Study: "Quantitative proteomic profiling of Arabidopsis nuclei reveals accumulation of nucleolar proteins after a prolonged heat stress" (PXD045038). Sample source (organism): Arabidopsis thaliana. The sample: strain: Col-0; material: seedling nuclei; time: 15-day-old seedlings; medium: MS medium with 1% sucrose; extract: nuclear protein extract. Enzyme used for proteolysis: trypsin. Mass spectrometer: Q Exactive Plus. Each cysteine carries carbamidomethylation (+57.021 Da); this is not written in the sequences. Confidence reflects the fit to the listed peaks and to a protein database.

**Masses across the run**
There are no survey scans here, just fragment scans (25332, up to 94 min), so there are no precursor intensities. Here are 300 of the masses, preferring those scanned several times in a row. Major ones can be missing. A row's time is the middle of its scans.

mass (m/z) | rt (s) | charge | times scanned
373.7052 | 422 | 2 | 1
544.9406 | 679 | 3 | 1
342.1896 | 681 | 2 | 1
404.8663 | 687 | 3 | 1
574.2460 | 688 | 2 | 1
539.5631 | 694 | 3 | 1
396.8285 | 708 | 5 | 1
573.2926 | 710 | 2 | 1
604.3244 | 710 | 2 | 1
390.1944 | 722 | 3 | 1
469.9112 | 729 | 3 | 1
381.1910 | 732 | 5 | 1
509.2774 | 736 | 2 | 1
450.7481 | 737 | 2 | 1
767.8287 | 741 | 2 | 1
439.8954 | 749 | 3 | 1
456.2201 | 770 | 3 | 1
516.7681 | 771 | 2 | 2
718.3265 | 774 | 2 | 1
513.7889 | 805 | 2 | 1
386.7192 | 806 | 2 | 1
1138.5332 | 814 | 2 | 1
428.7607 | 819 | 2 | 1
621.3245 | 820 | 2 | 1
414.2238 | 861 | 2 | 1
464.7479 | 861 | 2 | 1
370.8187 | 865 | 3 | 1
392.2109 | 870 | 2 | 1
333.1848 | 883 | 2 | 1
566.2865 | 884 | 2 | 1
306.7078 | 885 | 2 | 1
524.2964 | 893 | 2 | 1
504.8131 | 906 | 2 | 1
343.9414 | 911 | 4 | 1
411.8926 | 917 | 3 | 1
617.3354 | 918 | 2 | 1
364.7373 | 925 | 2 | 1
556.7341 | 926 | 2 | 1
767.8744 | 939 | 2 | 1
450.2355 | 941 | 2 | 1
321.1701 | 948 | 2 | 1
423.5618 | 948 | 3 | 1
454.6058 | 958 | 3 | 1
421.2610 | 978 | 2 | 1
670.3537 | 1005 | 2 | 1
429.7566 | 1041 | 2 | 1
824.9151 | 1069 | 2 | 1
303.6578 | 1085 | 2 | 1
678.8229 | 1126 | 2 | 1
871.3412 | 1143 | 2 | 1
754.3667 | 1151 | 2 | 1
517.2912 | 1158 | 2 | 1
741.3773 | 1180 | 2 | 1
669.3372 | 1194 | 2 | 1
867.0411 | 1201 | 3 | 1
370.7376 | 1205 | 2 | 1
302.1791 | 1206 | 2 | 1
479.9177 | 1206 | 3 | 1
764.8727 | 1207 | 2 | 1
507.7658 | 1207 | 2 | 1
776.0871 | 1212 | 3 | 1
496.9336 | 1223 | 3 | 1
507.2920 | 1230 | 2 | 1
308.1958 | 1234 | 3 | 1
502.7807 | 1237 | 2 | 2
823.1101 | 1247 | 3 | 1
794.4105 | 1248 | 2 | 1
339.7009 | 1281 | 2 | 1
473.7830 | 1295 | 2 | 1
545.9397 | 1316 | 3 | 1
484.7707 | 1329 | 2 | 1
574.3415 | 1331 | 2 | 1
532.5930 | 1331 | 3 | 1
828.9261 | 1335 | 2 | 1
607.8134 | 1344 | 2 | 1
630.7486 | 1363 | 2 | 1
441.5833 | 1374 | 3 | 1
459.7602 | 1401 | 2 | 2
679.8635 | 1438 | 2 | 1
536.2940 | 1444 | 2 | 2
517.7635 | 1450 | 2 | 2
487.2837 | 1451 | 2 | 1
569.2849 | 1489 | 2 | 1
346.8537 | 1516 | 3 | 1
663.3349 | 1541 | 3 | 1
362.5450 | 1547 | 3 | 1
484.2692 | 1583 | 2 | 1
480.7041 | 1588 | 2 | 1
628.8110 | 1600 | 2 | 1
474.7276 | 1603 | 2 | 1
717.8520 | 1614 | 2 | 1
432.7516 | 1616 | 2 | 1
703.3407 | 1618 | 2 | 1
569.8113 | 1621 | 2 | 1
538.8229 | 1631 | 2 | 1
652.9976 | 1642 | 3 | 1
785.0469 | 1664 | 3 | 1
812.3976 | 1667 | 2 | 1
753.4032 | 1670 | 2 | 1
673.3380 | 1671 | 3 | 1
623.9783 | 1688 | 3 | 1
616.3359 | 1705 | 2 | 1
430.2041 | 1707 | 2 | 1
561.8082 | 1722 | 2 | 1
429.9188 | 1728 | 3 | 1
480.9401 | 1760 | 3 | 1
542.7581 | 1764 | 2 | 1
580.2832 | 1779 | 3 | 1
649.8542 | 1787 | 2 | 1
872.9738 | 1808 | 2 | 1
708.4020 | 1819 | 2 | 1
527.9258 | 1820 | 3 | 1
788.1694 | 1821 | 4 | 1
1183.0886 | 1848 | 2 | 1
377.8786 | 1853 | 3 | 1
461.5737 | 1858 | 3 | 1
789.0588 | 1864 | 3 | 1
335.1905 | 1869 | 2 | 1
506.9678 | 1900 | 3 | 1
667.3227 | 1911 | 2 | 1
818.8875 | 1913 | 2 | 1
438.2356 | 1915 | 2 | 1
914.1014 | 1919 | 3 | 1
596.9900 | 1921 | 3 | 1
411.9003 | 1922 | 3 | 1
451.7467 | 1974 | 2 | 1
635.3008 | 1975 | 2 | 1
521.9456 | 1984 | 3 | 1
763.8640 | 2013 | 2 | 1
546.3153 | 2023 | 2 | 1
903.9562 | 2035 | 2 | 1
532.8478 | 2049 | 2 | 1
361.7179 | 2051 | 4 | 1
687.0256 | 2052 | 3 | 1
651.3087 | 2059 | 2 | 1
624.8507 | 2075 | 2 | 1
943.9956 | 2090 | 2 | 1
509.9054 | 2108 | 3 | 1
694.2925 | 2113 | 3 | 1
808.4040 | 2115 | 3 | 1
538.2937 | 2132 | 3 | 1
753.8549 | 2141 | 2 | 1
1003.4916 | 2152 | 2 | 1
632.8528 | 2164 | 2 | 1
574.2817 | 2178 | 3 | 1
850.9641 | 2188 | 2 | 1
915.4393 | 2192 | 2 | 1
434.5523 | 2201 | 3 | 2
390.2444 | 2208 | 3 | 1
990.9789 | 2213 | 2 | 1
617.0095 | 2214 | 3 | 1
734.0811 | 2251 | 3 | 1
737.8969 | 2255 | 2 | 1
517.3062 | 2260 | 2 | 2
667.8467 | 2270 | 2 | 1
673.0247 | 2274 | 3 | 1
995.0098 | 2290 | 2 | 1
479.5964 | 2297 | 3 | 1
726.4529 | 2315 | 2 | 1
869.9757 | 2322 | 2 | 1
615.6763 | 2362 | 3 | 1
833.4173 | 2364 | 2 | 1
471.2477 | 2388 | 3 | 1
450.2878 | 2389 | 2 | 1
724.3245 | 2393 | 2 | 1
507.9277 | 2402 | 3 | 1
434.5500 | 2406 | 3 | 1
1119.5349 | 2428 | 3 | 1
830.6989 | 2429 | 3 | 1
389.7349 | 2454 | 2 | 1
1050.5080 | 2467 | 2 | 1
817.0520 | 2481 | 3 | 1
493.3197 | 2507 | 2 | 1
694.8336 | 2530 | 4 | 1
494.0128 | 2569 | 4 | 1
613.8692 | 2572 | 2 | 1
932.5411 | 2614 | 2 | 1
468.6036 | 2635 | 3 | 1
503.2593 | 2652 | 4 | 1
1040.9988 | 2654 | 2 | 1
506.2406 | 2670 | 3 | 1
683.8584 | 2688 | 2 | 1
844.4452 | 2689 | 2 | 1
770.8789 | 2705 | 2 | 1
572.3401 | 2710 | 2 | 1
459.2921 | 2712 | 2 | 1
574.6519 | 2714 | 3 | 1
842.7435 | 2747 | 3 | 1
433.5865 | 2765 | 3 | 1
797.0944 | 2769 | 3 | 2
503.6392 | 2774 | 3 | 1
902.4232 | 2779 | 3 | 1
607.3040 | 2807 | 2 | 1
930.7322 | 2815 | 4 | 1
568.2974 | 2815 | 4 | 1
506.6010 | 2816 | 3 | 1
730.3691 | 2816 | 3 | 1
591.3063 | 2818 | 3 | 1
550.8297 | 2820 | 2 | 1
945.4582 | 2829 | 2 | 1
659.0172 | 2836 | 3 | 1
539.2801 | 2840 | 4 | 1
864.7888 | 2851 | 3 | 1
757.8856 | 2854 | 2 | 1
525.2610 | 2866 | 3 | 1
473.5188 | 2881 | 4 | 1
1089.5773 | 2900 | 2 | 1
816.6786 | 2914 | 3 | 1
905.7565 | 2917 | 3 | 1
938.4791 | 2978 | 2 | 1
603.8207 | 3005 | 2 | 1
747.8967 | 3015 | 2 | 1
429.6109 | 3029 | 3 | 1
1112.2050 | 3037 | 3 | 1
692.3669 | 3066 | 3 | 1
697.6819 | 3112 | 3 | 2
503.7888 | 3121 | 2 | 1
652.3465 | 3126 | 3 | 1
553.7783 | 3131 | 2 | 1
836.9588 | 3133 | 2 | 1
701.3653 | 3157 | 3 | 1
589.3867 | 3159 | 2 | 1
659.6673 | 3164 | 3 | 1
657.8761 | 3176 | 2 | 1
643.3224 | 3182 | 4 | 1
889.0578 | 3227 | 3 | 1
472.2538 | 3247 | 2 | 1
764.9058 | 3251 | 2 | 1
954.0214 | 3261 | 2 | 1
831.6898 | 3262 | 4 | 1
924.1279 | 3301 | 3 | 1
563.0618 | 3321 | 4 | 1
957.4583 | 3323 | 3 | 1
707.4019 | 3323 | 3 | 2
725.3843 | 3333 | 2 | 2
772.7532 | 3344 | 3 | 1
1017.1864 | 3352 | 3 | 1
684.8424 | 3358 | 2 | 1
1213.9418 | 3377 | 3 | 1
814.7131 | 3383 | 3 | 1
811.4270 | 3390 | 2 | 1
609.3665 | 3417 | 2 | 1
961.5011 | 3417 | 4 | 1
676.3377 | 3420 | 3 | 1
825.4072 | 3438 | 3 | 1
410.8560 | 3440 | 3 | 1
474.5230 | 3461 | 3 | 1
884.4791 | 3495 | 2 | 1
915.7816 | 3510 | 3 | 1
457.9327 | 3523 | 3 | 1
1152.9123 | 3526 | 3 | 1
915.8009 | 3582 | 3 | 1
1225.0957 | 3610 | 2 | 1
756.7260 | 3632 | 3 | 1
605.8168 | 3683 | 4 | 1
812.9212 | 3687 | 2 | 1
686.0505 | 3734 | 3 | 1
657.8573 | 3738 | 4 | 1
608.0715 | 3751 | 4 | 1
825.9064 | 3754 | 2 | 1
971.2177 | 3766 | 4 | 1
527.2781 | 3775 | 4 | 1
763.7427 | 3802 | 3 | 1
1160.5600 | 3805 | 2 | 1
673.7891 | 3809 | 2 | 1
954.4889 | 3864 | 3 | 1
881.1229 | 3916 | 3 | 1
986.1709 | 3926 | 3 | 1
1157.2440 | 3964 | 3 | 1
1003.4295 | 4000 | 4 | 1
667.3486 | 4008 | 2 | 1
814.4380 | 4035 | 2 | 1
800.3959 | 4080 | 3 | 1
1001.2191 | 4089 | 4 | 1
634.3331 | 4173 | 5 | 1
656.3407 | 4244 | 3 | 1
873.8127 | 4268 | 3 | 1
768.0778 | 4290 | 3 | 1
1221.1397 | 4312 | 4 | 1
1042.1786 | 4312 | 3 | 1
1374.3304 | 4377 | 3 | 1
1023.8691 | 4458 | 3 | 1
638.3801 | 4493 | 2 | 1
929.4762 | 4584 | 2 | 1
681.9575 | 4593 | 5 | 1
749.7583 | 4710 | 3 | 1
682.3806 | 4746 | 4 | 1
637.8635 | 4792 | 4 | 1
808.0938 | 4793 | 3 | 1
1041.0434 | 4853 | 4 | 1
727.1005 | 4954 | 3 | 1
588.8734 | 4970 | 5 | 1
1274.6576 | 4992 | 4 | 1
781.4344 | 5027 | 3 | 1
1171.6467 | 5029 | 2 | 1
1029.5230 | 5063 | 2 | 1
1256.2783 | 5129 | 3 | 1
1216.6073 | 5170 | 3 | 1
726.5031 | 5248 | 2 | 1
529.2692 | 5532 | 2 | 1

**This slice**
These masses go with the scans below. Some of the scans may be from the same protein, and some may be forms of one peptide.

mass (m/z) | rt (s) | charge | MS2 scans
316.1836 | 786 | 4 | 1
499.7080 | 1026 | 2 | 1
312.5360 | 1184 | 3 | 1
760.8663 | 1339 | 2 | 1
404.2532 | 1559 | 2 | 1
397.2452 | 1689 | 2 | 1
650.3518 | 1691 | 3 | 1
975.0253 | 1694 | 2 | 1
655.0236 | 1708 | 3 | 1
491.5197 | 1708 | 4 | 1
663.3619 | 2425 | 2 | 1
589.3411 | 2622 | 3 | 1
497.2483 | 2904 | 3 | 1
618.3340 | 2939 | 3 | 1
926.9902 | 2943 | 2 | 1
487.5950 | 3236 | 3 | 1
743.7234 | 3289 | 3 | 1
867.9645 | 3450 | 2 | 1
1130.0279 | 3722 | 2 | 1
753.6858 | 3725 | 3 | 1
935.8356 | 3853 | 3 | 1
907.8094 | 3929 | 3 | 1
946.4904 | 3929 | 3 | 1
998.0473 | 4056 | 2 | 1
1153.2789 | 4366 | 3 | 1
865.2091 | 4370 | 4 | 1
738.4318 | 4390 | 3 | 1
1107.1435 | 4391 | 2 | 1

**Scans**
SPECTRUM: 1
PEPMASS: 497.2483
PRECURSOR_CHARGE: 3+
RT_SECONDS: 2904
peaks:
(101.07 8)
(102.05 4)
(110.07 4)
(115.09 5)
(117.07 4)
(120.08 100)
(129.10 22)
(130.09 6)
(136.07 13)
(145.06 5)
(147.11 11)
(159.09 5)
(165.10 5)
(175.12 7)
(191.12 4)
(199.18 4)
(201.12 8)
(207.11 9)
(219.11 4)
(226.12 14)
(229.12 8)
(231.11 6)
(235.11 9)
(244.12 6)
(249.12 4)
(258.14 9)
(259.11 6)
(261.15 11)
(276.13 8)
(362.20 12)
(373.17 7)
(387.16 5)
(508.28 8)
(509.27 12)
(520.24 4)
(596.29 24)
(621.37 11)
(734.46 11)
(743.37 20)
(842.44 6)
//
Interpreted peaks:
y_1	147.11
y_2	261.15
y_3	362.20
y_4	509.27
y_5	596.29
y_6	743.37
y_7	842.44
b_2	145.06
b_3	244.12
b_4	373.17
b_5	520.24
y_1-H2O	129.10
y_1-NH3	130.09
b_3-H2O	226.12
a_2	117.07
internal VE-CO	201.12
internal FS-CO	207.11
internal VE	229.12
internal FT-H2O	231.11
internal FS	235.11
internal FT	249.12
internal FQ	276.13
Imm-Q	101.07
Imm-E	102.05
Imm-F	120.08
Best match: GSVEFQVFSFTNK
Reliability: 0.99
Could also be: -
Protein: Small ribosomal subunit protein uS15c (rps15, P56805)

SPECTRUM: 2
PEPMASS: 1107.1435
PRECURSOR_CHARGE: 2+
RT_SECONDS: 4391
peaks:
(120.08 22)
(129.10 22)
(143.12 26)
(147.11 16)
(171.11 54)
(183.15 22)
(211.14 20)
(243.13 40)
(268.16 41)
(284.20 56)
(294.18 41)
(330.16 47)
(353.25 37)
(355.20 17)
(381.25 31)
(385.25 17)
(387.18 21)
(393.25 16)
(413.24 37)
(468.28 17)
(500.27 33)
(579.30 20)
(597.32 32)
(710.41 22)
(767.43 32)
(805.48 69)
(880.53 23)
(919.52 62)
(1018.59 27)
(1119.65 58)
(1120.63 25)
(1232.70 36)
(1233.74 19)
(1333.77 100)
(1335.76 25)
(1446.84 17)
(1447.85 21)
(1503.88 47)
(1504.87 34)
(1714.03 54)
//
Interpreted peaks:
y_1	147.11
y_2	294.18
y_3	393.25
y_7	805.48
y_8	919.52
y_9	1018.59
y_10	1119.65
y_12	1333.77
y_13	1446.84
y_14	1503.88
y_16	1714.03
b_2	171.11
b_3	284.20
b_4	413.24
b_5	500.27
b_6	597.32
b_7	710.41
b_8	767.43
b_9	880.53
y_1-H2O	129.10
b_6-H2O	579.30
a_2	143.12
internal PL-CO	183.15
internal PL	211.14
internal IE	243.13
internal PLG	268.16
internal IES	330.16
internal SPLG	355.20
internal PLGI	381.25
Imm-F	120.08
y_13 isotope	1447.85
Best match: AVIESPLGITLTVNPTTLVFK
Reliability: 0.99
Could also be: -
Protein: Subtilisin-like protease SBT3.13 (SBT3.13, Q8GUK4)

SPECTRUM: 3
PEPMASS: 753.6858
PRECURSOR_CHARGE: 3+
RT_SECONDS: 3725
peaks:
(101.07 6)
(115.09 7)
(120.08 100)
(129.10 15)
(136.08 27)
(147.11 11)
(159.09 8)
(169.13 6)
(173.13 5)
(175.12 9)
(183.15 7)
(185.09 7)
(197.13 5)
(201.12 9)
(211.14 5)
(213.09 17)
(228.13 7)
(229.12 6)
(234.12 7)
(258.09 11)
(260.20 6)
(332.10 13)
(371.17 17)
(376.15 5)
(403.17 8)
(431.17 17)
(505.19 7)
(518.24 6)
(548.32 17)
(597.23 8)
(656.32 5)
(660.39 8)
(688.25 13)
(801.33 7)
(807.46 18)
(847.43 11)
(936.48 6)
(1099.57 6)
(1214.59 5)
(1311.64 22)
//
Interpreted peaks:
y_1	147.11
y_2	260.20
y_6	660.39
y_7	807.46
y_9	1099.57
y_10	1214.59
y_11	1311.64
y_11 2+	656.32
b_3	332.10
b_4	431.17
b_6	688.25
b_7	801.33
y_1-H2O	129.10
a_4	403.17
internal VP-CO	169.13
internal PD-CO	185.09
internal VP	197.13
internal PD	213.09
internal PC	258.09
internal PCI	371.17
internal PDY	376.15
internal PDYE	505.19
internal PCIF	518.24
Imm-F	120.08
Imm-Y	136.08
Best match: CNGVPCIFPDYEFGTEILK
Reliability: 0.99
Could also be: -
Protein: Subtilisin-like protease SBT3.13 (SBT3.13, Q8GUK4)

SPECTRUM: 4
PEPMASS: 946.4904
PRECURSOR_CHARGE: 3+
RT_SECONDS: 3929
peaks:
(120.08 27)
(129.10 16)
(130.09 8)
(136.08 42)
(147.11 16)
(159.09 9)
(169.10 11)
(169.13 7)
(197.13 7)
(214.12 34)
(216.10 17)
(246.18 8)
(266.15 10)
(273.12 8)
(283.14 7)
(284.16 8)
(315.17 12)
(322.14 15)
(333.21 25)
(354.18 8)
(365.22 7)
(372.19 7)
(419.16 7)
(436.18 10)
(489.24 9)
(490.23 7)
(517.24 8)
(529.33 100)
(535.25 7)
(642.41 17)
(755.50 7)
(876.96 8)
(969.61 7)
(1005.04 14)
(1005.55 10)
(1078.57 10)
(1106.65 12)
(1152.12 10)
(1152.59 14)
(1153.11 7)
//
Interpreted peaks:
y_1	147.11
y_2	246.18
y_3	333.21
y_5	529.33
y_6	642.41
y_7	755.50
y_9	969.61
y_10	1106.65
y_19 2+	1005.04
y_20 2+	1078.57
y_21 2+	1152.12
b_2	214.12
b_3	315.17
b_4	372.19
b_5	535.25
y_1-H2O	129.10
y_1-NH3	130.09
b_4-H2O	354.18
b_5-H2O	517.24
internal PV-CO	169.13
internal PV	197.13
internal NT	216.10
internal PVS-H2O	266.15
internal NTG	273.12
internal PVS	284.16
internal TGY	322.14
internal NTGY	436.18
Imm-F	120.08
Imm-Y	136.08
Imm-W	159.09
Best match: VNTGYFFGSLTWSDGVHDVIIPVSVK
Reliability: 0.99
Could also be: -
Protein: Subtilisin-like protease SBT3.13 (SBT3.13, Q8GUK4)

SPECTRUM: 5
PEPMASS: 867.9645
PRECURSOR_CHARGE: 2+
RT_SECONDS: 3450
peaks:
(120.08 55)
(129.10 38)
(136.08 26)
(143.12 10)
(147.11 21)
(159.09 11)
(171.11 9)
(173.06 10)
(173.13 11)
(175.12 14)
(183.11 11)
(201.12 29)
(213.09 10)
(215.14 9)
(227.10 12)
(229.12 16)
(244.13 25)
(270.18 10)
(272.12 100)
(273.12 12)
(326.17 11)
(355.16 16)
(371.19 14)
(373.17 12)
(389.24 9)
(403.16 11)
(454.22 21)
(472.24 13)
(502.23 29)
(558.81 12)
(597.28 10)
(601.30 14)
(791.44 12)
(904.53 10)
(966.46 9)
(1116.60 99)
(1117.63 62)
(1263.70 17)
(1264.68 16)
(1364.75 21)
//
Interpreted peaks:
y_1	147.11
y_3	389.24
y_7	791.44
y_8	904.53
y_10	1116.60
y_10 2+	558.81
y_11	1263.70
y_12	1364.75
b_2	173.06
b_3	272.12
b_4	371.19
b_5	472.24
y_1-H2O	129.10
b_5-H2O	454.22
b_6-H2O	601.30
a_3	244.13
internal VT-CO	173.13
internal VT-H2O	183.11
internal VT	201.12
internal PD	213.09
internal DI	229.12
internal PDI	326.17
Imm-F	120.08
Best match: DGVVTFPDISTTILEK
Reliability: 0.99
Could also be: -
Protein: Elongin-C (MNC17.5, Q9FIG0)

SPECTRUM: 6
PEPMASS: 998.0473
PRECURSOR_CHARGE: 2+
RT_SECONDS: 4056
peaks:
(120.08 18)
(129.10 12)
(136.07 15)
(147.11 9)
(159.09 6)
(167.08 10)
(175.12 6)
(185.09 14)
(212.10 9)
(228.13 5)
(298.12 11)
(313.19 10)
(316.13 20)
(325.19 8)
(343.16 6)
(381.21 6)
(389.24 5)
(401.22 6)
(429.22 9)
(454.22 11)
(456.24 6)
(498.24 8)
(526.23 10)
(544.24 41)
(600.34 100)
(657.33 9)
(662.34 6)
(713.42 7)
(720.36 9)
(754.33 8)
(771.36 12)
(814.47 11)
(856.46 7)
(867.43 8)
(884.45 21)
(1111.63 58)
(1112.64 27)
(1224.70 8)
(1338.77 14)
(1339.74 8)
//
Interpreted peaks:
y_1	147.11
y_3	389.24
y_5	600.34
y_6	713.42
y_7	814.47
y_10	1111.63
y_11	1224.70
y_12	1338.77
b_2	185.09
b_3	316.13
b_4	429.22
b_5	544.24
b_6	657.33
b_7	771.36
b_8	884.45
y_1-H2O	129.10
b_2-H2O	167.08
b_3-H2O	298.12
b_5-H2O	526.23
b_7-NH3	754.33
b_8-NH3	867.43
a_4	401.22
a_8	856.46
internal PN	212.10
internal IN	228.13
internal NLP	325.19
internal DIN	343.16
internal LDIN	456.24
Best match: PSMLDINLPSITIPNLEK
Reliability: 0.99
Could also be: -
Protein: Subtilisin-like protease SBT3.13 (SBT3.13, Q8GUK4) (or a close relative)

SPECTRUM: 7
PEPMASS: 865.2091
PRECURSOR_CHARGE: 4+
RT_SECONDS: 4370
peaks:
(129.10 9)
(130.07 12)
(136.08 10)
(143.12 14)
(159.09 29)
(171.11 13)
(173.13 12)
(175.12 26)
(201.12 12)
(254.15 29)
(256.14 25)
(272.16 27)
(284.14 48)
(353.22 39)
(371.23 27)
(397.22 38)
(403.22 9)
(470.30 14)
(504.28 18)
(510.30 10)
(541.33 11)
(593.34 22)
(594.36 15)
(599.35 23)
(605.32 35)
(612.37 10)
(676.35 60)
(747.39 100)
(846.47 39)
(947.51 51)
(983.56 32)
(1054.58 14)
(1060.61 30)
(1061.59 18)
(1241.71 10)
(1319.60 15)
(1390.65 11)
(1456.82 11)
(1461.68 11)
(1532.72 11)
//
Interpreted peaks:
y_1	175.12
y_3	403.22
y_4	504.28
y_5	605.32
y_6	676.35
y_7	747.39
y_8	846.47
y_9	947.51
y_10	1060.61
y_13	1456.82
b_2	171.11
b_3	272.16
b_4	371.23
b_5	470.30
b_6	541.33
b_7	612.37
b_3-H2O	254.15
b_4-H2O	353.22
b_7-H2O	594.36
a_2	143.12
internal TV-CO	173.13
internal TV	201.12
internal PW-CO	256.14
internal PW	284.14
internal PWL	397.22
internal PWLL	510.30
Imm-W	159.09
Best match: GITVVAAAGNEGPGAHTVDNVAPWLLTVAATTLDR
Reliability: 0.90
Could also be: -
Protein: Subtilisin-like protease SBT3.13 (SBT3.13, Q8GUK4)

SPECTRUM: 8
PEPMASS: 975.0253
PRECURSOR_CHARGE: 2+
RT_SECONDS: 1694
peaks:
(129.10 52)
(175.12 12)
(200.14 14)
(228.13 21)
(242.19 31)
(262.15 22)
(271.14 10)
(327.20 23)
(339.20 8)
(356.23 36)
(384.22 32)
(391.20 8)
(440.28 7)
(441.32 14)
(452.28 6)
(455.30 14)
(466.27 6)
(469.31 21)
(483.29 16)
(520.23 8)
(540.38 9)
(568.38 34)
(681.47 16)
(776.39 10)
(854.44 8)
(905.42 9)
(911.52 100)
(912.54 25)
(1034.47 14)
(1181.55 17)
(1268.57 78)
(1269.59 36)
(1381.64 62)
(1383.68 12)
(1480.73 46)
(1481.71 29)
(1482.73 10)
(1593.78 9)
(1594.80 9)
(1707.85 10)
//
Interpreted peaks:
y_1	175.12
y_2	262.15
y_3	391.20
y_4	520.23
y_6	776.39
y_7	905.42
y_8	1034.47
y_9	1181.55
y_10	1268.57
y_11	1381.64
y_12	1480.73
y_14	1707.85
y_14 2+	854.44
b_2	242.19
b_3	356.23
b_4	469.31
b_5	568.38
b_6	681.47
b_3-NH3	339.20
b_4-NH3	452.28
a_4	441.32
a_5	540.38
internal NI-CO	200.14
internal NI	228.13
internal NIV	327.20
internal NIVI	440.28
Best match: IKNIVISFEEQKEESR
Reliability: 0.99
Could also be: -
Protein: Small ribosomal subunit protein uS15c (rps15, P56805)

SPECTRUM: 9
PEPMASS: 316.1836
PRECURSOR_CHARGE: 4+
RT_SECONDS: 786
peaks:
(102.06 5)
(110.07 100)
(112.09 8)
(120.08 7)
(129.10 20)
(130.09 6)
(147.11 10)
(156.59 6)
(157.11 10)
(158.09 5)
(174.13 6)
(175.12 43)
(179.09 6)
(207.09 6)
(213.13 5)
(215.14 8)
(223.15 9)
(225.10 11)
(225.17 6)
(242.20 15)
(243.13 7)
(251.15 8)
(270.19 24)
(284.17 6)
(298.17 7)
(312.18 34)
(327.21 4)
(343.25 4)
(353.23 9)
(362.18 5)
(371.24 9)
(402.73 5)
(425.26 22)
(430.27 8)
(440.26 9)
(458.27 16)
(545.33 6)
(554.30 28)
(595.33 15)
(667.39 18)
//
Interpreted peaks:
y_1	175.12
y_2	312.18
y_2 2+	156.59
y_3	425.26
y_3 2+	213.13
y_4	554.30
y_5	667.39
y_6 2+	402.73
b_2	270.19
b_3	371.24
b_4	458.27
b_5	595.33
b_5 2+	298.17
y_1-H2O	157.11
y_1-NH3	158.09
b_3-H2O	353.23
b_4-H2O	440.26
a_2	242.20
a_3	343.25
a_4	430.27
internal SH-H2O	207.09
internal LT	215.14
internal HL-CO	223.15
internal SH	225.10
internal LE	243.13
internal HL	251.15
Imm-E	102.06
Imm-H	110.07
Imm-R-NH3	112.09
Best match: RLTSHLELHR
Reliability: 0.99
Could also be: -
Protein: Small ribosomal subunit protein uS15c (rps15, P56805)

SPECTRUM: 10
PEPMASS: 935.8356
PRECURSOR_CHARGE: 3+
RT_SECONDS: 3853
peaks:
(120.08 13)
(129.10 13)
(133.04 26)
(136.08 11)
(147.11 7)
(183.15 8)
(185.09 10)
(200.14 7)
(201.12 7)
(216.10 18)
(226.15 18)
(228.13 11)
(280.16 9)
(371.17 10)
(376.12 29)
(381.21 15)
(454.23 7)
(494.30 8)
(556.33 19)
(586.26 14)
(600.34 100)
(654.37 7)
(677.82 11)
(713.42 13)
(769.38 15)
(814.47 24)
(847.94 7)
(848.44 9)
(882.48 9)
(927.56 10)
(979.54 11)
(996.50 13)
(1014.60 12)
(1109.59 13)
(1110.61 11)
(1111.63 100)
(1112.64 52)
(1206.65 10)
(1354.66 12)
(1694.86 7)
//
Against scan 6, this peptide measures about 810.40 Da heavier. Shared peaks include that scan's y_1, y_5, y_6, y_7 and y_10. Moved by the same mass: that scan's b_5 to 1354.66 (b_12 here), b_8 to 1694.86 (b_15 here).
Interpreted peaks:
y_1	147.11
y_5	600.34
y_6	713.42
y_7	814.47
y_8	927.56
y_9	1014.60
y_10	1111.63
y_10 2+	556.33
y_20 2+	1110.61
b_2	216.10
b_3	376.12
b_5	586.26
b_12	1354.66
b_12 2+	677.82
b_15	1694.86
b_15 2+	847.94
b_18 2+	996.50
y_1-H2O	129.10
internal PS	185.09
internal IN-CO	200.14
internal SI	201.12
internal PK	226.15
internal IN	228.13
internal CPI	371.17
internal PNLE	454.23
Imm-C(cam)	133.04
b_15 2+ isotope	848.44
Best match: TNCPIPKPSMLDINLPSITIPNLEK
Reliability: 0.90
Could also be: -
Protein: Subtilisin-like protease SBT3.13 (SBT3.13, Q8GUK4)

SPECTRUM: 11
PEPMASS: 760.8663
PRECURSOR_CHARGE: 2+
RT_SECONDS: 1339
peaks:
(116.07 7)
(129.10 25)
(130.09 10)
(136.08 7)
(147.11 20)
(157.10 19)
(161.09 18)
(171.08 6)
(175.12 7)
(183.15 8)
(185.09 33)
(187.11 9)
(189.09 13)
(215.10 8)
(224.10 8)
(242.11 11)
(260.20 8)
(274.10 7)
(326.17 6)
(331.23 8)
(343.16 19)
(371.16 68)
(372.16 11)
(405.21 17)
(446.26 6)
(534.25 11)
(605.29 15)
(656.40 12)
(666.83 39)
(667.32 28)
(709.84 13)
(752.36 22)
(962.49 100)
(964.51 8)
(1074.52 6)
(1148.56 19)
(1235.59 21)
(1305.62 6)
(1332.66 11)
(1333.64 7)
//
Interpreted peaks:
y_1	147.11
y_4	405.21
y_5	534.25
y_6	605.29
y_7	752.36
y_9	962.49
y_11	1148.56
y_12	1235.59
y_13	1332.66
y_13 2+	666.83
b_2	189.09
y_1-H2O	129.10
y_1-NH3	130.09
y_10-NH3	1074.52
b_2-H2O	171.08
a_2	161.09
internal SP-CO	157.10
internal SP	185.09
internal PSG-H2O	224.10
internal PSG	242.11
internal SGE	274.10
internal PSGE	371.16
Best match: TSPSGEPIFAEGSNK
Reliability: 0.99
Could also be: -
Protein: Subtilisin-like protease SBT3.13 (SBT3.13, Q8GUK4)

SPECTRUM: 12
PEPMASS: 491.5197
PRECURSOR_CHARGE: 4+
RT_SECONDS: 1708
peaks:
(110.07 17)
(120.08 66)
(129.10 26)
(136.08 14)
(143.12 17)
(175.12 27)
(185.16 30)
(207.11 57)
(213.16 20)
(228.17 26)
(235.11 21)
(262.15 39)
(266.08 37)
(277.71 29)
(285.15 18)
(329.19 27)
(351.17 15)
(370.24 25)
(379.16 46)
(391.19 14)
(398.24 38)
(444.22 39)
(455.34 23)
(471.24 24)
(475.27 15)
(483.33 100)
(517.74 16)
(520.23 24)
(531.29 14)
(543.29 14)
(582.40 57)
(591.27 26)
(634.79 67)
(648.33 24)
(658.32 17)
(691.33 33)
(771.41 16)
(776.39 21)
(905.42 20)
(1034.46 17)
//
Compared with scan 8, the neutral mass is about 14.01 Da heavier. The peaks in common include scan 8's y_1, y_2, y_3, y_4, y_6, y_7 and y_8. Moved by the same mass: that scan's b_3 to 370.24, b_4 to 483.33, b_5 to 582.40.
Interpreted peaks:
y_1	175.12
y_2	262.15
y_3	391.19
y_4	520.23
y_5	648.33
y_6	776.39
y_7	905.42
y_8	1034.46
y_8 2+	517.74
y_9 2+	591.27
y_10 2+	634.79
y_11 2+	691.33
b_3	370.24
b_4	483.33
b_5	582.40
y_7-H2O 2+	444.22
internal IV-CO	185.16
internal SF-CO	207.11
internal IV	213.16
internal SF	235.11
Imm-F	120.08
Best match: IK(me)NIVISFEEQKEESR
Reliability: 0.85
Could also be: -
Protein: Small ribosomal subunit protein uS15c (rps15, P56805)

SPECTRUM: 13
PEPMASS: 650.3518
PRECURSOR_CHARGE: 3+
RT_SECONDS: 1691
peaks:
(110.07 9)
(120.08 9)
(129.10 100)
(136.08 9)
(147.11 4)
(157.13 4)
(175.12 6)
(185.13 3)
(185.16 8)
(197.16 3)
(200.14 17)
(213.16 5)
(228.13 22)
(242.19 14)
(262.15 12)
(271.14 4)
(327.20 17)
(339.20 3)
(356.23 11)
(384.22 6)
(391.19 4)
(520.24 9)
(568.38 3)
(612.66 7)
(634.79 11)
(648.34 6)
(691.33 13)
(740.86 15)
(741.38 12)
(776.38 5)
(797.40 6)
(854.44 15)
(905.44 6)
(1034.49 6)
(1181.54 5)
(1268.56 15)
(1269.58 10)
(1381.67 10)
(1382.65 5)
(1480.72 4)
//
Same neutral mass as scan 8, at another charge and at about the same time. The peaks in common include scan 8's y_3, y_4, y_6, y_8, y_9, y_10, y_12 and y_14 2+.
Interpreted peaks:
y_1	175.12
y_2	262.15
y_3	391.19
y_4	520.24
y_5	648.34
y_6	776.38
y_7	905.44
y_8	1034.49
y_9	1181.54
y_10	1268.56
y_10 2+	634.79
y_11	1381.67
y_11 2+	691.33
y_12	1480.72
y_12 2+	740.86
y_13 2+	797.40
y_14 2+	854.44
y_15 3+	612.66
b_2	242.19
b_3	356.23
b_5	568.38
b_3-NH3	339.20
internal IV-CO	185.16
internal NI-CO	200.14
internal IV	213.16
internal NI	228.13
internal NIV	327.20
Imm-F	120.08
Best match: IKNIVISFEEQKEESR
Reliability: 0.99
Could also be: -
Protein: Small ribosomal subunit protein uS15c (rps15, P56805)

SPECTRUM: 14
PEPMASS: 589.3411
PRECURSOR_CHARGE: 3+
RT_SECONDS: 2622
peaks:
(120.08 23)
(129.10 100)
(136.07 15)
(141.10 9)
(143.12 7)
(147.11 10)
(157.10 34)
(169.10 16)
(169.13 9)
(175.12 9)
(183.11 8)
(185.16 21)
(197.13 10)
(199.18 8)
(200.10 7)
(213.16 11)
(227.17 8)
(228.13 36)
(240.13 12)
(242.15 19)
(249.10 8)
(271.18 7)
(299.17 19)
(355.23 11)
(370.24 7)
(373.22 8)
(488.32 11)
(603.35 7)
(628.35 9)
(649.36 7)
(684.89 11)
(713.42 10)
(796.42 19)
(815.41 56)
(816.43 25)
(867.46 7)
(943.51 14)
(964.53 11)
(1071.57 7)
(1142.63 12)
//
Interpreted peaks:
y_1	175.12
y_4	488.32
y_5	603.35
y_7	815.41
y_8	943.51
y_9	1071.57
y_10	1142.63
y_11 2+	628.35
y_12 2+	684.89
b_2	157.10
b_3	228.13
b_4	299.17
a_2	129.10
a_4	271.18
internal VI-CO	185.16
internal IL-CO	199.18
internal AQ	200.10
internal VI	213.16
internal IL	227.17
internal VAA	242.15
internal AAVI	355.23
Best match: GVAAVILAQKPDDLLSR
Reliability: 0.99
Could also be: -
Protein: Subtilisin-like protease SBT3.13 (SBT3.13, Q8GUK4)

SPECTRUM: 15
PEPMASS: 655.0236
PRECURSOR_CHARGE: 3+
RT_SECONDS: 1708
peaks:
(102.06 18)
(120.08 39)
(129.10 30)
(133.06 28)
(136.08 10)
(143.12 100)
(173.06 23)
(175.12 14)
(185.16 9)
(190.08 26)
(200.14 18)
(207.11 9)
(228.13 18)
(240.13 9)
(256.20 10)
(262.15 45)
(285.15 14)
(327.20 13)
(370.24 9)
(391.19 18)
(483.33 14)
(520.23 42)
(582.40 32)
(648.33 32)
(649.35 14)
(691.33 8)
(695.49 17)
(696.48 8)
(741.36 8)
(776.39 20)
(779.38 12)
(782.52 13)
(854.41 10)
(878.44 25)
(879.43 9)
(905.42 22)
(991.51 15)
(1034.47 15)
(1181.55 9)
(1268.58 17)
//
The same neutral mass as scan 12, at another charge and at about the same time. Shared peaks include that scan's y_2, y_3, y_4, y_5, y_6, y_7, y_8 and y_11 2+.
Interpreted peaks:
y_1	175.12
y_2	262.15
y_3	391.19
y_4	520.23
y_5	648.33
y_6	776.39
y_7	905.42
y_8	1034.47
y_9	1181.55
y_10	1268.58
y_11 2+	691.33
b_2	256.20
b_3	370.24
b_4	483.33
b_5	582.40
b_6	695.49
b_7	782.52
prec-NH3 3+	649.35
internal NI-CO	200.14
internal NI	228.13
Imm-E	102.06
Imm-F	120.08
Best match: IK(me)NIVISFEEQKEESR
Reliability: 0.85
Could also be: -
Protein: Small ribosomal subunit protein uS15c (rps15, P56805)

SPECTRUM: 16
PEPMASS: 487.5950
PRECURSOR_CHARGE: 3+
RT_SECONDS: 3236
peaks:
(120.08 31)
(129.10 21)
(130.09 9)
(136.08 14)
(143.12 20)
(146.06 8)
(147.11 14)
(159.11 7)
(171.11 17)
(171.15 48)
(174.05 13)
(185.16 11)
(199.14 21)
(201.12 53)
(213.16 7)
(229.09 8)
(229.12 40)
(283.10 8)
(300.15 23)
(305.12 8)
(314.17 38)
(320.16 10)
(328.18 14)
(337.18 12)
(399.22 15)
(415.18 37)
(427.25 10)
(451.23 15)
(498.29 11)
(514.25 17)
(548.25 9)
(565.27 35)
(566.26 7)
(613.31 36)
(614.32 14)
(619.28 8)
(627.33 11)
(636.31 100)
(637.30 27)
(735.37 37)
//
Interpreted peaks: -
Best match: unassigned

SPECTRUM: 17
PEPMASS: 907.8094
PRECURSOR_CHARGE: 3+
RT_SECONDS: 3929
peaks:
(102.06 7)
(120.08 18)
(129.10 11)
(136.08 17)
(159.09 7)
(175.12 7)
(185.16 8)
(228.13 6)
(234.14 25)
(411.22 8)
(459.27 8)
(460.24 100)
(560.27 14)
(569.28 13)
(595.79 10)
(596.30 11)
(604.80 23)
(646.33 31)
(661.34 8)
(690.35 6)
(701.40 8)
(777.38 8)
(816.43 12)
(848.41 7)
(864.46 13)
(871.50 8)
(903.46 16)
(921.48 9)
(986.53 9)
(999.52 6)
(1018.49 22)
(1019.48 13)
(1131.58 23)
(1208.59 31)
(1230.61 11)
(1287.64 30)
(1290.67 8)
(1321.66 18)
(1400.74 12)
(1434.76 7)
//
Interpreted peaks:
y_2	234.14
y_4	460.24
y_5	646.33
y_7	816.43
y_8	903.46
y_9	1018.49
y_10	1131.58
y_11	1230.61
y_12	1287.64
y_13	1400.74
b_8	864.46
b_9	921.48
b_11 2+	569.28
b_12	1208.59
b_12 2+	604.80
b_13	1321.66
b_13 2+	661.34
b_14	1434.76
y_1-H2O	129.10
b_11-H2O 2+	560.27
b_12-H2O 2+	595.79
b_12-NH3 2+	596.30
internal NL	228.13
Imm-E	102.06
Imm-W	159.09
Best match: GLLHDTNLGSEAIIGVIDSGIWPESK
Reliability: 0.99
Could also be: -
Protein: Subtilisin-like protease SBT3.13 (SBT3.13, Q8GUK4)

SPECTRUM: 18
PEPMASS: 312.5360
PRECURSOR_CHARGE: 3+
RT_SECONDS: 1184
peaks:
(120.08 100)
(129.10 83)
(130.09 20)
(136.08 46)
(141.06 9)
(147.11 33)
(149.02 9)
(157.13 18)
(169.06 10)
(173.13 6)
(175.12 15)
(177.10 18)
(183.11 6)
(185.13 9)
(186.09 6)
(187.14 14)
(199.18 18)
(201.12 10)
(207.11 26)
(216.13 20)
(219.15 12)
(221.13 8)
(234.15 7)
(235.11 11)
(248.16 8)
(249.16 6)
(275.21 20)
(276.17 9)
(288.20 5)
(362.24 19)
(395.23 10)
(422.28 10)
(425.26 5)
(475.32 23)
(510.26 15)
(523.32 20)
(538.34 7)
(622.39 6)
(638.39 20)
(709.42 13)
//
Interpreted peaks:
y_1	147.11
y_2	275.21
y_3	362.24
y_4	475.32
y_5	638.39
y_6	709.42
y_1-H2O	129.10
y_1-NH3	130.09
a_2	199.18
Imm-Y	136.08
Best match: LLAYLSKK
Reliability: 0.99
Could also be: -
Protein: Small ribosomal subunit protein uS15c (rps15, P56805)

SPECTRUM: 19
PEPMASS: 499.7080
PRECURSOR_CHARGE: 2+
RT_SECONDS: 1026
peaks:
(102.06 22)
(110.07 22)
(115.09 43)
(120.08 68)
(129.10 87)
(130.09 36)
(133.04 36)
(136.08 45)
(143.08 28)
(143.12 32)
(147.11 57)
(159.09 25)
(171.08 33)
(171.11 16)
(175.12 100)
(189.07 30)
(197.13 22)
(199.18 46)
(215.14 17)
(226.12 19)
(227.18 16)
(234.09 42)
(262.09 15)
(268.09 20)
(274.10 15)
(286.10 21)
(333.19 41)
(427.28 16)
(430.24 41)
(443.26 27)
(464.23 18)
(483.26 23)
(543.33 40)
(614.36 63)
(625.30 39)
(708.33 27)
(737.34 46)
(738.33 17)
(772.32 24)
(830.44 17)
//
Interpreted peaks:
y_1	147.11
y_2	333.19
y_3	464.23
y_6	737.34
b_2	262.09
y_1-H2O	129.10
y_1-NH3	130.09
a_1	133.04
a_2	234.09
internal SAD	274.10
Imm-W	159.09
Best match: CTSADMWK
Reliability: 0.99
Could also be: -
Protein: Subtilisin-like protease SBT3.13 (SBT3.13, Q8GUK4)

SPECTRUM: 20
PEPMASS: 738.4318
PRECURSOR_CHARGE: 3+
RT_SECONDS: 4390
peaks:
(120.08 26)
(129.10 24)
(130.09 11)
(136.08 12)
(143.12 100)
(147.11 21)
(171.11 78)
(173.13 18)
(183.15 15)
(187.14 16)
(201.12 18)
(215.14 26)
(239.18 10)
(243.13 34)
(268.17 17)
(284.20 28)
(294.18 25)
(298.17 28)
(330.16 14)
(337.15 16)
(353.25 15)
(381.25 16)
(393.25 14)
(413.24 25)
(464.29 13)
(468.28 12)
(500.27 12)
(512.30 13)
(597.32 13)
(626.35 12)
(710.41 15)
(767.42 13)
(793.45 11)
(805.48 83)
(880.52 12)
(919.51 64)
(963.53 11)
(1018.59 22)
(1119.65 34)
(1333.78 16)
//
The same neutral mass as scan 2, at another charge and at about the same time. Shared peaks include that scan's y_1, y_2, y_3, y_7, y_8, y_9, y_10 and y_12.
Interpreted peaks:
y_1	147.11
y_2	294.18
y_3	393.25
y_7	805.48
y_8	919.51
y_9	1018.59
y_10	1119.65
y_12	1333.78
b_2	171.11
b_3	284.20
b_4	413.24
b_5	500.27
b_6	597.32
b_7	710.41
b_8	767.42
b_9	880.52
y_1-H2O	129.10
y_1-NH3	130.09
b_10-H2O	963.53
a_2	143.12
internal TV-CO	173.13
internal IT-CO	187.14
internal TV	201.12
internal IT	215.14
internal IE	243.13
internal PLG	268.17
internal SPL	298.17
internal IES	330.16
internal PLGI	381.25
internal PTTLV	512.30
Imm-F	120.08
Best match: AVIESPLGITLTVNPTTLVFK
Reliability: 0.99
Could also be: -
Protein: Subtilisin-like protease SBT3.13 (SBT3.13, Q8GUK4)

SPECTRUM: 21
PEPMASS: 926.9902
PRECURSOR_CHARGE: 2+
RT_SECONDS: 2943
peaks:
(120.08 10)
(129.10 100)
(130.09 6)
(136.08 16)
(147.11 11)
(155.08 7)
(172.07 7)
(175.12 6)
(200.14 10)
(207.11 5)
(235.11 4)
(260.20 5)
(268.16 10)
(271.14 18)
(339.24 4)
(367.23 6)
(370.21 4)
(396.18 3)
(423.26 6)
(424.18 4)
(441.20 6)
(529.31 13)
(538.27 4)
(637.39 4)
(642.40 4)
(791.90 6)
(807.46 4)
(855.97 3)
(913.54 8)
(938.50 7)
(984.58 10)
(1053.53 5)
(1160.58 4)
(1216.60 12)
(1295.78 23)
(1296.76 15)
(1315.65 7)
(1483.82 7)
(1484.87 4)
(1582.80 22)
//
Interpreted peaks:
y_1	147.11
y_2	260.20
y_3	423.26
y_7	807.46
y_8	938.50
y_9	1053.53
y_10	1216.60
y_11	1315.65
y_14	1582.80
y_14 2+	791.90
y_15 2+	855.97
b_7	637.39
y_1-H2O	129.10
y_1-NH3	130.09
internal PGL	268.16
internal PGLV	367.23
Imm-Y	136.08
Best match: AAKPGLVYDMGIVDYIK
Reliability: 0.90
Could also be: -
Protein: Subtilisin-like protease SBT3.13 (SBT3.13, Q8GUK4)

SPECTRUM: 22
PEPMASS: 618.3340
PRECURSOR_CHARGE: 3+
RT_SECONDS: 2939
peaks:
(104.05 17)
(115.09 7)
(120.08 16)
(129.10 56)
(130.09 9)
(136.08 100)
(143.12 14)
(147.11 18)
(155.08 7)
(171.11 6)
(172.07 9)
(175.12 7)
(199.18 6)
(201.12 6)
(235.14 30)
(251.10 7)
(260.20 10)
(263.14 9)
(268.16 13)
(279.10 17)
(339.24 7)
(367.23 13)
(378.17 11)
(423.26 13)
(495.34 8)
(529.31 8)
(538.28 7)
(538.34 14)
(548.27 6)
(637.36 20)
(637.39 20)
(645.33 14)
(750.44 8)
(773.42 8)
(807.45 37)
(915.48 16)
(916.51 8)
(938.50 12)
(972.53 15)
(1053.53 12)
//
Same neutral mass as scan 21, in a different charge state and at about the same time. The peaks in common include scan 21's b_7, y_1, y_2, y_3, y_7, y_8 and y_9.
Interpreted peaks:
y_1	147.11
y_2	260.20
y_3	423.26
y_4	538.28
y_5	637.36
y_6	750.44
y_7	807.45
y_8	938.50
y_9	1053.53
b_6	538.34
b_7	637.39
b_9	915.48
y_1-H2O	129.10
y_1-NH3	130.09
a_2	115.09
internal GL-CO	143.12
internal PG	155.08
internal GL	171.11
internal VY-CO	235.14
internal YD-CO	251.10
internal VY	263.14
internal PGL	268.16
internal YD	279.10
internal PGLV	367.23
internal VYD	378.17
Imm-M	104.05
Imm-Y	136.08
Best match: AAKPGLVYDMGIVDYIK
Reliability: 0.99
Could also be: -
Protein: Subtilisin-like protease SBT3.13 (SBT3.13, Q8GUK4)

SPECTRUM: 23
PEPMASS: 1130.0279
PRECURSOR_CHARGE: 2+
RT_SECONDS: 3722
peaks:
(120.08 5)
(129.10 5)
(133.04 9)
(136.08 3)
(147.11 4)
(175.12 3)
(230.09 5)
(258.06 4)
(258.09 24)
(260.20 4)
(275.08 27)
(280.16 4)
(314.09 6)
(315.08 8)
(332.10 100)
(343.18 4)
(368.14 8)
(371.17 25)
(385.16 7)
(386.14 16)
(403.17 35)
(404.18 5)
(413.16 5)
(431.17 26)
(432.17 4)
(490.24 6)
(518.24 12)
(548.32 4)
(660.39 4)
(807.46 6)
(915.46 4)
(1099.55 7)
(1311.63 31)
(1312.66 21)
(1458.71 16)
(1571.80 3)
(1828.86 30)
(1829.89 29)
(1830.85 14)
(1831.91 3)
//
Same neutral mass as scan 3, in a different charge state and at about the same time. Recurring here: scan 3's b_3, b_4, y_1, y_2, y_6, y_7, y_9 and y_11.
Interpreted peaks:
y_1	147.11
y_2	260.20
y_6	660.39
y_7	807.46
y_9	1099.55
y_11	1311.63
y_12	1458.71
y_13	1571.80
y_15	1828.86
b_2	275.08
b_3	332.10
b_4	431.17
y_1-H2O	129.10
b_2-NH3	258.06
b_3-H2O	314.09
b_3-NH3	315.08
b_4-H2O	413.16
a_1	133.04
a_4	403.17
internal PC-CO	230.09
internal PC	258.09
internal PCI	371.17
Imm-F	120.08
Imm-Y	136.08
Best match: CNGVPCIFPDYEFGTEILK
Reliability: 0.99
Could also be: -
Protein: Subtilisin-like protease SBT3.13 (SBT3.13, Q8GUK4)

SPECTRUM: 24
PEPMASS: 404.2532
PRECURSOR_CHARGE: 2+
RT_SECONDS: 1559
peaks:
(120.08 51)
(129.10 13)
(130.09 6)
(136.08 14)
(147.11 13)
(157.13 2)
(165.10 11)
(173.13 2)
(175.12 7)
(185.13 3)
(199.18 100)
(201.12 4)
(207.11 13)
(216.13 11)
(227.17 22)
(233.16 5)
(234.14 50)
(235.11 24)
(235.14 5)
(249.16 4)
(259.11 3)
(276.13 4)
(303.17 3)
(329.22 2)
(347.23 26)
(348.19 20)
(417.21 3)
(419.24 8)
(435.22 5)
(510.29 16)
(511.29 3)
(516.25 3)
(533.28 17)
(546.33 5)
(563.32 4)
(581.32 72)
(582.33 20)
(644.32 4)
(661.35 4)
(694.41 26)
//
Relative to scan 18, the neutral mass is about 128.09 Da lighter. The peaks in common include that scan's y_1. Moved by the same mass: that scan's y_3 to 234.14 (y_2 here), y_4 to 347.23 (y_3 here), y_5 to 510.29 (y_4 here), y_6 to 581.32 (y_5 here).
Interpreted peaks:
y_1	147.11
y_2	234.14
y_3	347.23
y_4	510.29
y_5	581.32
y_6	694.41
b_2	227.17
y_1-H2O	129.10
y_1-NH3	130.09
y_2-H2O	216.13
y_3-H2O	329.22
y_5-H2O	563.32
a_2	199.18
internal LA-CO	157.13
internal LS-CO	173.13
internal LA	185.13
internal LS	201.12
internal AY-CO	207.11
internal AY	235.11
internal LAY	348.19
Imm-Y	136.08
Best match: LLAYLSK
Reliability: 0.99
Could also be: -
Protein: Small ribosomal subunit protein uS15c (rps15, P56805)

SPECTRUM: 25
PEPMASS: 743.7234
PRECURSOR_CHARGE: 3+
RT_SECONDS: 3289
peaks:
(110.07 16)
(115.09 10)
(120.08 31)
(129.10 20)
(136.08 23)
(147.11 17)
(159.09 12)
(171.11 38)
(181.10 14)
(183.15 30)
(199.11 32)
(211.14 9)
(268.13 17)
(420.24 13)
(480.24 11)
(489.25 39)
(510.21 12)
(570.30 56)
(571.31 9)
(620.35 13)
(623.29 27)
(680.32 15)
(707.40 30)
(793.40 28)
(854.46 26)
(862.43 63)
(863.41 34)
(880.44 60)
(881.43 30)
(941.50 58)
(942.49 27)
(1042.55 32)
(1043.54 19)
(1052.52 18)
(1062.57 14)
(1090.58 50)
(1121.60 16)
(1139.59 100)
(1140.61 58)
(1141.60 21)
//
Interpreted peaks:
y_1	147.11
y_4	420.24
y_6	620.35
y_7	707.40
y_8	854.46
y_9	941.50
y_10	1042.55
y_11	1139.59
y_11 2+	570.30
b_4	510.21
b_5	623.29
b_6	680.32
b_7	793.40
b_8	880.44
b_9 2+	489.25
b_10	1090.58
y_1-H2O	129.10
y_11-H2O	1121.60
b_8-H2O	862.43
b_9-H2O 2+	480.24
internal LG	171.11
internal PT-H2O	181.10
internal PI-CO	183.15
internal PT	199.11
internal PI	211.14
Imm-H	110.07
Imm-F	120.08
Imm-W	159.09
Best match: AWDHLGLSPIPTSFSSLSSVK
Reliability: 0.99
Could also be: -
Protein: Subtilisin-like protease SBT3.13 (SBT3.13, Q8GUK4)

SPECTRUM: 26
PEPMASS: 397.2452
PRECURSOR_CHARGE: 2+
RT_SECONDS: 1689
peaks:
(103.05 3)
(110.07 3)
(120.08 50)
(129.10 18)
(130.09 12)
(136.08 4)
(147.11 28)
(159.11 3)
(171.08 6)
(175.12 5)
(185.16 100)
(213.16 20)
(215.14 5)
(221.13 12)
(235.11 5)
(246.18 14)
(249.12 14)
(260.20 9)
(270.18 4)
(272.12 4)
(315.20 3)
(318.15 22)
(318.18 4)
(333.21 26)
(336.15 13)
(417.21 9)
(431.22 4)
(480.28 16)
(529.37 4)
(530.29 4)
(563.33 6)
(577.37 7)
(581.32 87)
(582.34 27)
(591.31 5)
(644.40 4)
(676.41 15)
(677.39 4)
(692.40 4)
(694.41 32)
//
Interpreted peaks:
y_1	147.11
y_2	246.18
y_3	333.21
y_4	480.28
y_5	581.32
y_6	694.41
b_2	213.16
y_1-H2O	129.10
y_1-NH3	130.09
y_3-H2O	315.20
y_5-H2O	563.33
y_6-H2O	676.41
y_6-NH3	677.39
b_5-H2O	530.29
a_2	185.16
internal LT	215.14
internal TF-CO	221.13
internal FS	235.11
internal TF	249.12
internal TFS-H2O	318.15
internal TFS	336.15
Imm-F	120.08
Best match: VLTFSVK
Reliability: 0.99
Could also be: -
Protein: Subtilisin-like protease SBT3.13 (SBT3.13, Q8GUK4) (or a close relative)

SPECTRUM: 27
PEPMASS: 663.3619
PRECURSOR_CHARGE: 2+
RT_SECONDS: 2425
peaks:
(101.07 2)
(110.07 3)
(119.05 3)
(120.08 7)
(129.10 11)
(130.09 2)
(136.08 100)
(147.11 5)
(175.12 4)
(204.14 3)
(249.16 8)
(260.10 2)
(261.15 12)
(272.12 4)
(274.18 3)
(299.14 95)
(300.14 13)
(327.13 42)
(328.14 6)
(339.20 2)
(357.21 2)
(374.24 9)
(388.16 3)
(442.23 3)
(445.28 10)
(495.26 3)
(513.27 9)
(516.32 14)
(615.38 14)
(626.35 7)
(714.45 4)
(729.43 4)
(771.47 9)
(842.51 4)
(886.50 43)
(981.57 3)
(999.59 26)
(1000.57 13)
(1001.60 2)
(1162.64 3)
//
Interpreted peaks:
y_1	147.11
y_2	204.14
y_3	261.15
y_4	374.24
y_5	445.28
y_6	516.32
y_7	615.38
y_8	714.45
y_9	771.47
y_10	886.50
y_11	999.59
y_12	1162.64
b_2	327.13
y_1-H2O	129.10
y_1-NH3	130.09
y_4-NH3	357.21
a_2	299.14
internal N(deam)GV	272.12
Imm-Y	136.08
Best match: YYLN(deam)GVVAAIGGK
Reliability: 0.99
Could also be: -
Protein: Subtilisin-like protease SBT3.13 (SBT3.13, Q8GUK4)

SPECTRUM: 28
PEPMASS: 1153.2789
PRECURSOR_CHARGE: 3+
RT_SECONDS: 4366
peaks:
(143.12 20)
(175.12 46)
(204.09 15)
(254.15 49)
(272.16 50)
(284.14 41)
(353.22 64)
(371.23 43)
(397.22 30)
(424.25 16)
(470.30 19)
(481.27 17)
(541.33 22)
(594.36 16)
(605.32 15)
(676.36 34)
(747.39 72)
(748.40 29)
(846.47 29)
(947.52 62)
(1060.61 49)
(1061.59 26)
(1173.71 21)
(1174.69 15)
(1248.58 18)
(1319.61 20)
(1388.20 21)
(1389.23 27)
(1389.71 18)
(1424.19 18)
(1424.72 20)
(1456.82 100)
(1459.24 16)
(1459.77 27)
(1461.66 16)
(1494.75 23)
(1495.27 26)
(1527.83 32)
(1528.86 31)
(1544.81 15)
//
The same neutral mass as scan 7, at another charge and at about the same time. The peaks in common include that scan's y_1, y_5, y_6, y_7, y_8, y_9, y_10 and y_13.
Interpreted peaks:
y_1	175.12
y_5	605.32
y_6	676.36
y_7	747.39
y_8	846.47
y_9	947.52
y_10	1060.61
y_11	1173.71
y_13	1456.82
y_14	1527.83
y_27 2+	1388.20
y_29 2+	1459.24
y_30 2+	1494.75
b_3	272.16
b_4	371.23
b_5	470.30
b_6	541.33
b_3-H2O	254.15
b_4-H2O	353.22
b_7-H2O	594.36
a_2	143.12
internal PW	284.14
internal PWL	397.22
Best match: GITVVAAAGNEGPGAHTVDNVAPWLLTVAATTLDR
Reliability: 0.90
Could also be: -
Protein: Subtilisin-like protease SBT3.13 (SBT3.13, Q8GUK4)

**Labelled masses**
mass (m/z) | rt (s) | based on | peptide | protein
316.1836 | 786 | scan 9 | RLTSHLELHR | rps15
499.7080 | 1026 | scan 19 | CTSADMWK | SBT3.13
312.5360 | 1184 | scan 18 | LLAYLSKK | rps15
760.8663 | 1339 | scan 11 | TSPSGEPIFAEGSNK | SBT3.13
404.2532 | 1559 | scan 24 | LLAYLSK | rps15
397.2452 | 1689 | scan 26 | VLTFSVK | SBT3.13 (or a close relative)
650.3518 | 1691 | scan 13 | IKNIVISFEEQKEESR | rps15
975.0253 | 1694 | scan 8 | IKNIVISFEEQKEESR | rps15
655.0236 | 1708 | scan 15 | IK(me)NIVISFEEQKEESR | rps15
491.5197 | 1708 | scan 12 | IK(me)NIVISFEEQKEESR | rps15
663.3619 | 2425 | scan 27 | YYLN(deam)GVVAAIGGK | SBT3.13
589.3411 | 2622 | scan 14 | GVAAVILAQKPDDLLSR | SBT3.13
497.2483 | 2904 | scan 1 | GSVEFQVFSFTNK | rps15
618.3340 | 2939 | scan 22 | AAKPGLVYDMGIVDYIK | SBT3.13
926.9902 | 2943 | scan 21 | AAKPGLVYDMGIVDYIK | SBT3.13
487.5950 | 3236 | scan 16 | not assigned | -
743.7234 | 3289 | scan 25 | AWDHLGLSPIPTSFSSLSSVK | SBT3.13
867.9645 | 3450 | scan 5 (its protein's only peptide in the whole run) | DGVVTFPDISTTILEK | MNC17.5 (rests on one peptide)
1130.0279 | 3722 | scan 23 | CNGVPCIFPDYEFGTEILK | SBT3.13
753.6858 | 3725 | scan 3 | CNGVPCIFPDYEFGTEILK | SBT3.13
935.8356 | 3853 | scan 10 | TNCPIPKPSMLDINLPSITIPNLEK | SBT3.13
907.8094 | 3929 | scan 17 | GLLHDTNLGSEAIIGVIDSGIWPESK | SBT3.13
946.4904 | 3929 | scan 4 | VNTGYFFGSLTWSDGVHDVIIPVSVK | SBT3.13
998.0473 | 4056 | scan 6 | PSMLDINLPSITIPNLEK | SBT3.13 (or a close relative)
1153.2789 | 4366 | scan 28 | GITVVAAAGNEGPGAHTVDNVAPWLLTVAATTLDR | SBT3.13
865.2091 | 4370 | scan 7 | GITVVAAAGNEGPGAHTVDNVAPWLLTVAATTLDR | SBT3.13
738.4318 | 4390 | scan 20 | AVIESPLGITLTVNPTTLVFK | SBT3.13
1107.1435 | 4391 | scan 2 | AVIESPLGITLTVNPTTLVFK | SBT3.13

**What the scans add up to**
- Scans 1, 8, 9, 12, 13, 15, 18 and 24: 5 peptides of Small ribosomal subunit protein uS15c (rps15, P56805). These scans cover residues 2-30, 33-42 and 61-68 of its 88 residues.
- Scans 2, 3, 4, 6, 7, 10, 11, 14, 17, 19, 20, 21, 22, 23, 25, 26, 27 and 28: 14 peptides of Subtilisin-like protease SBT3.13 (SBT3.13, Q8GUK4). These scans cover residues 124-170, 209-221, 295-302, 344-378, 438-473, 585-599, 617-633, 653-677, 697-717, 723-729 and 736-761 of its 766 residues. 2 of the peptides could also come from a close relative.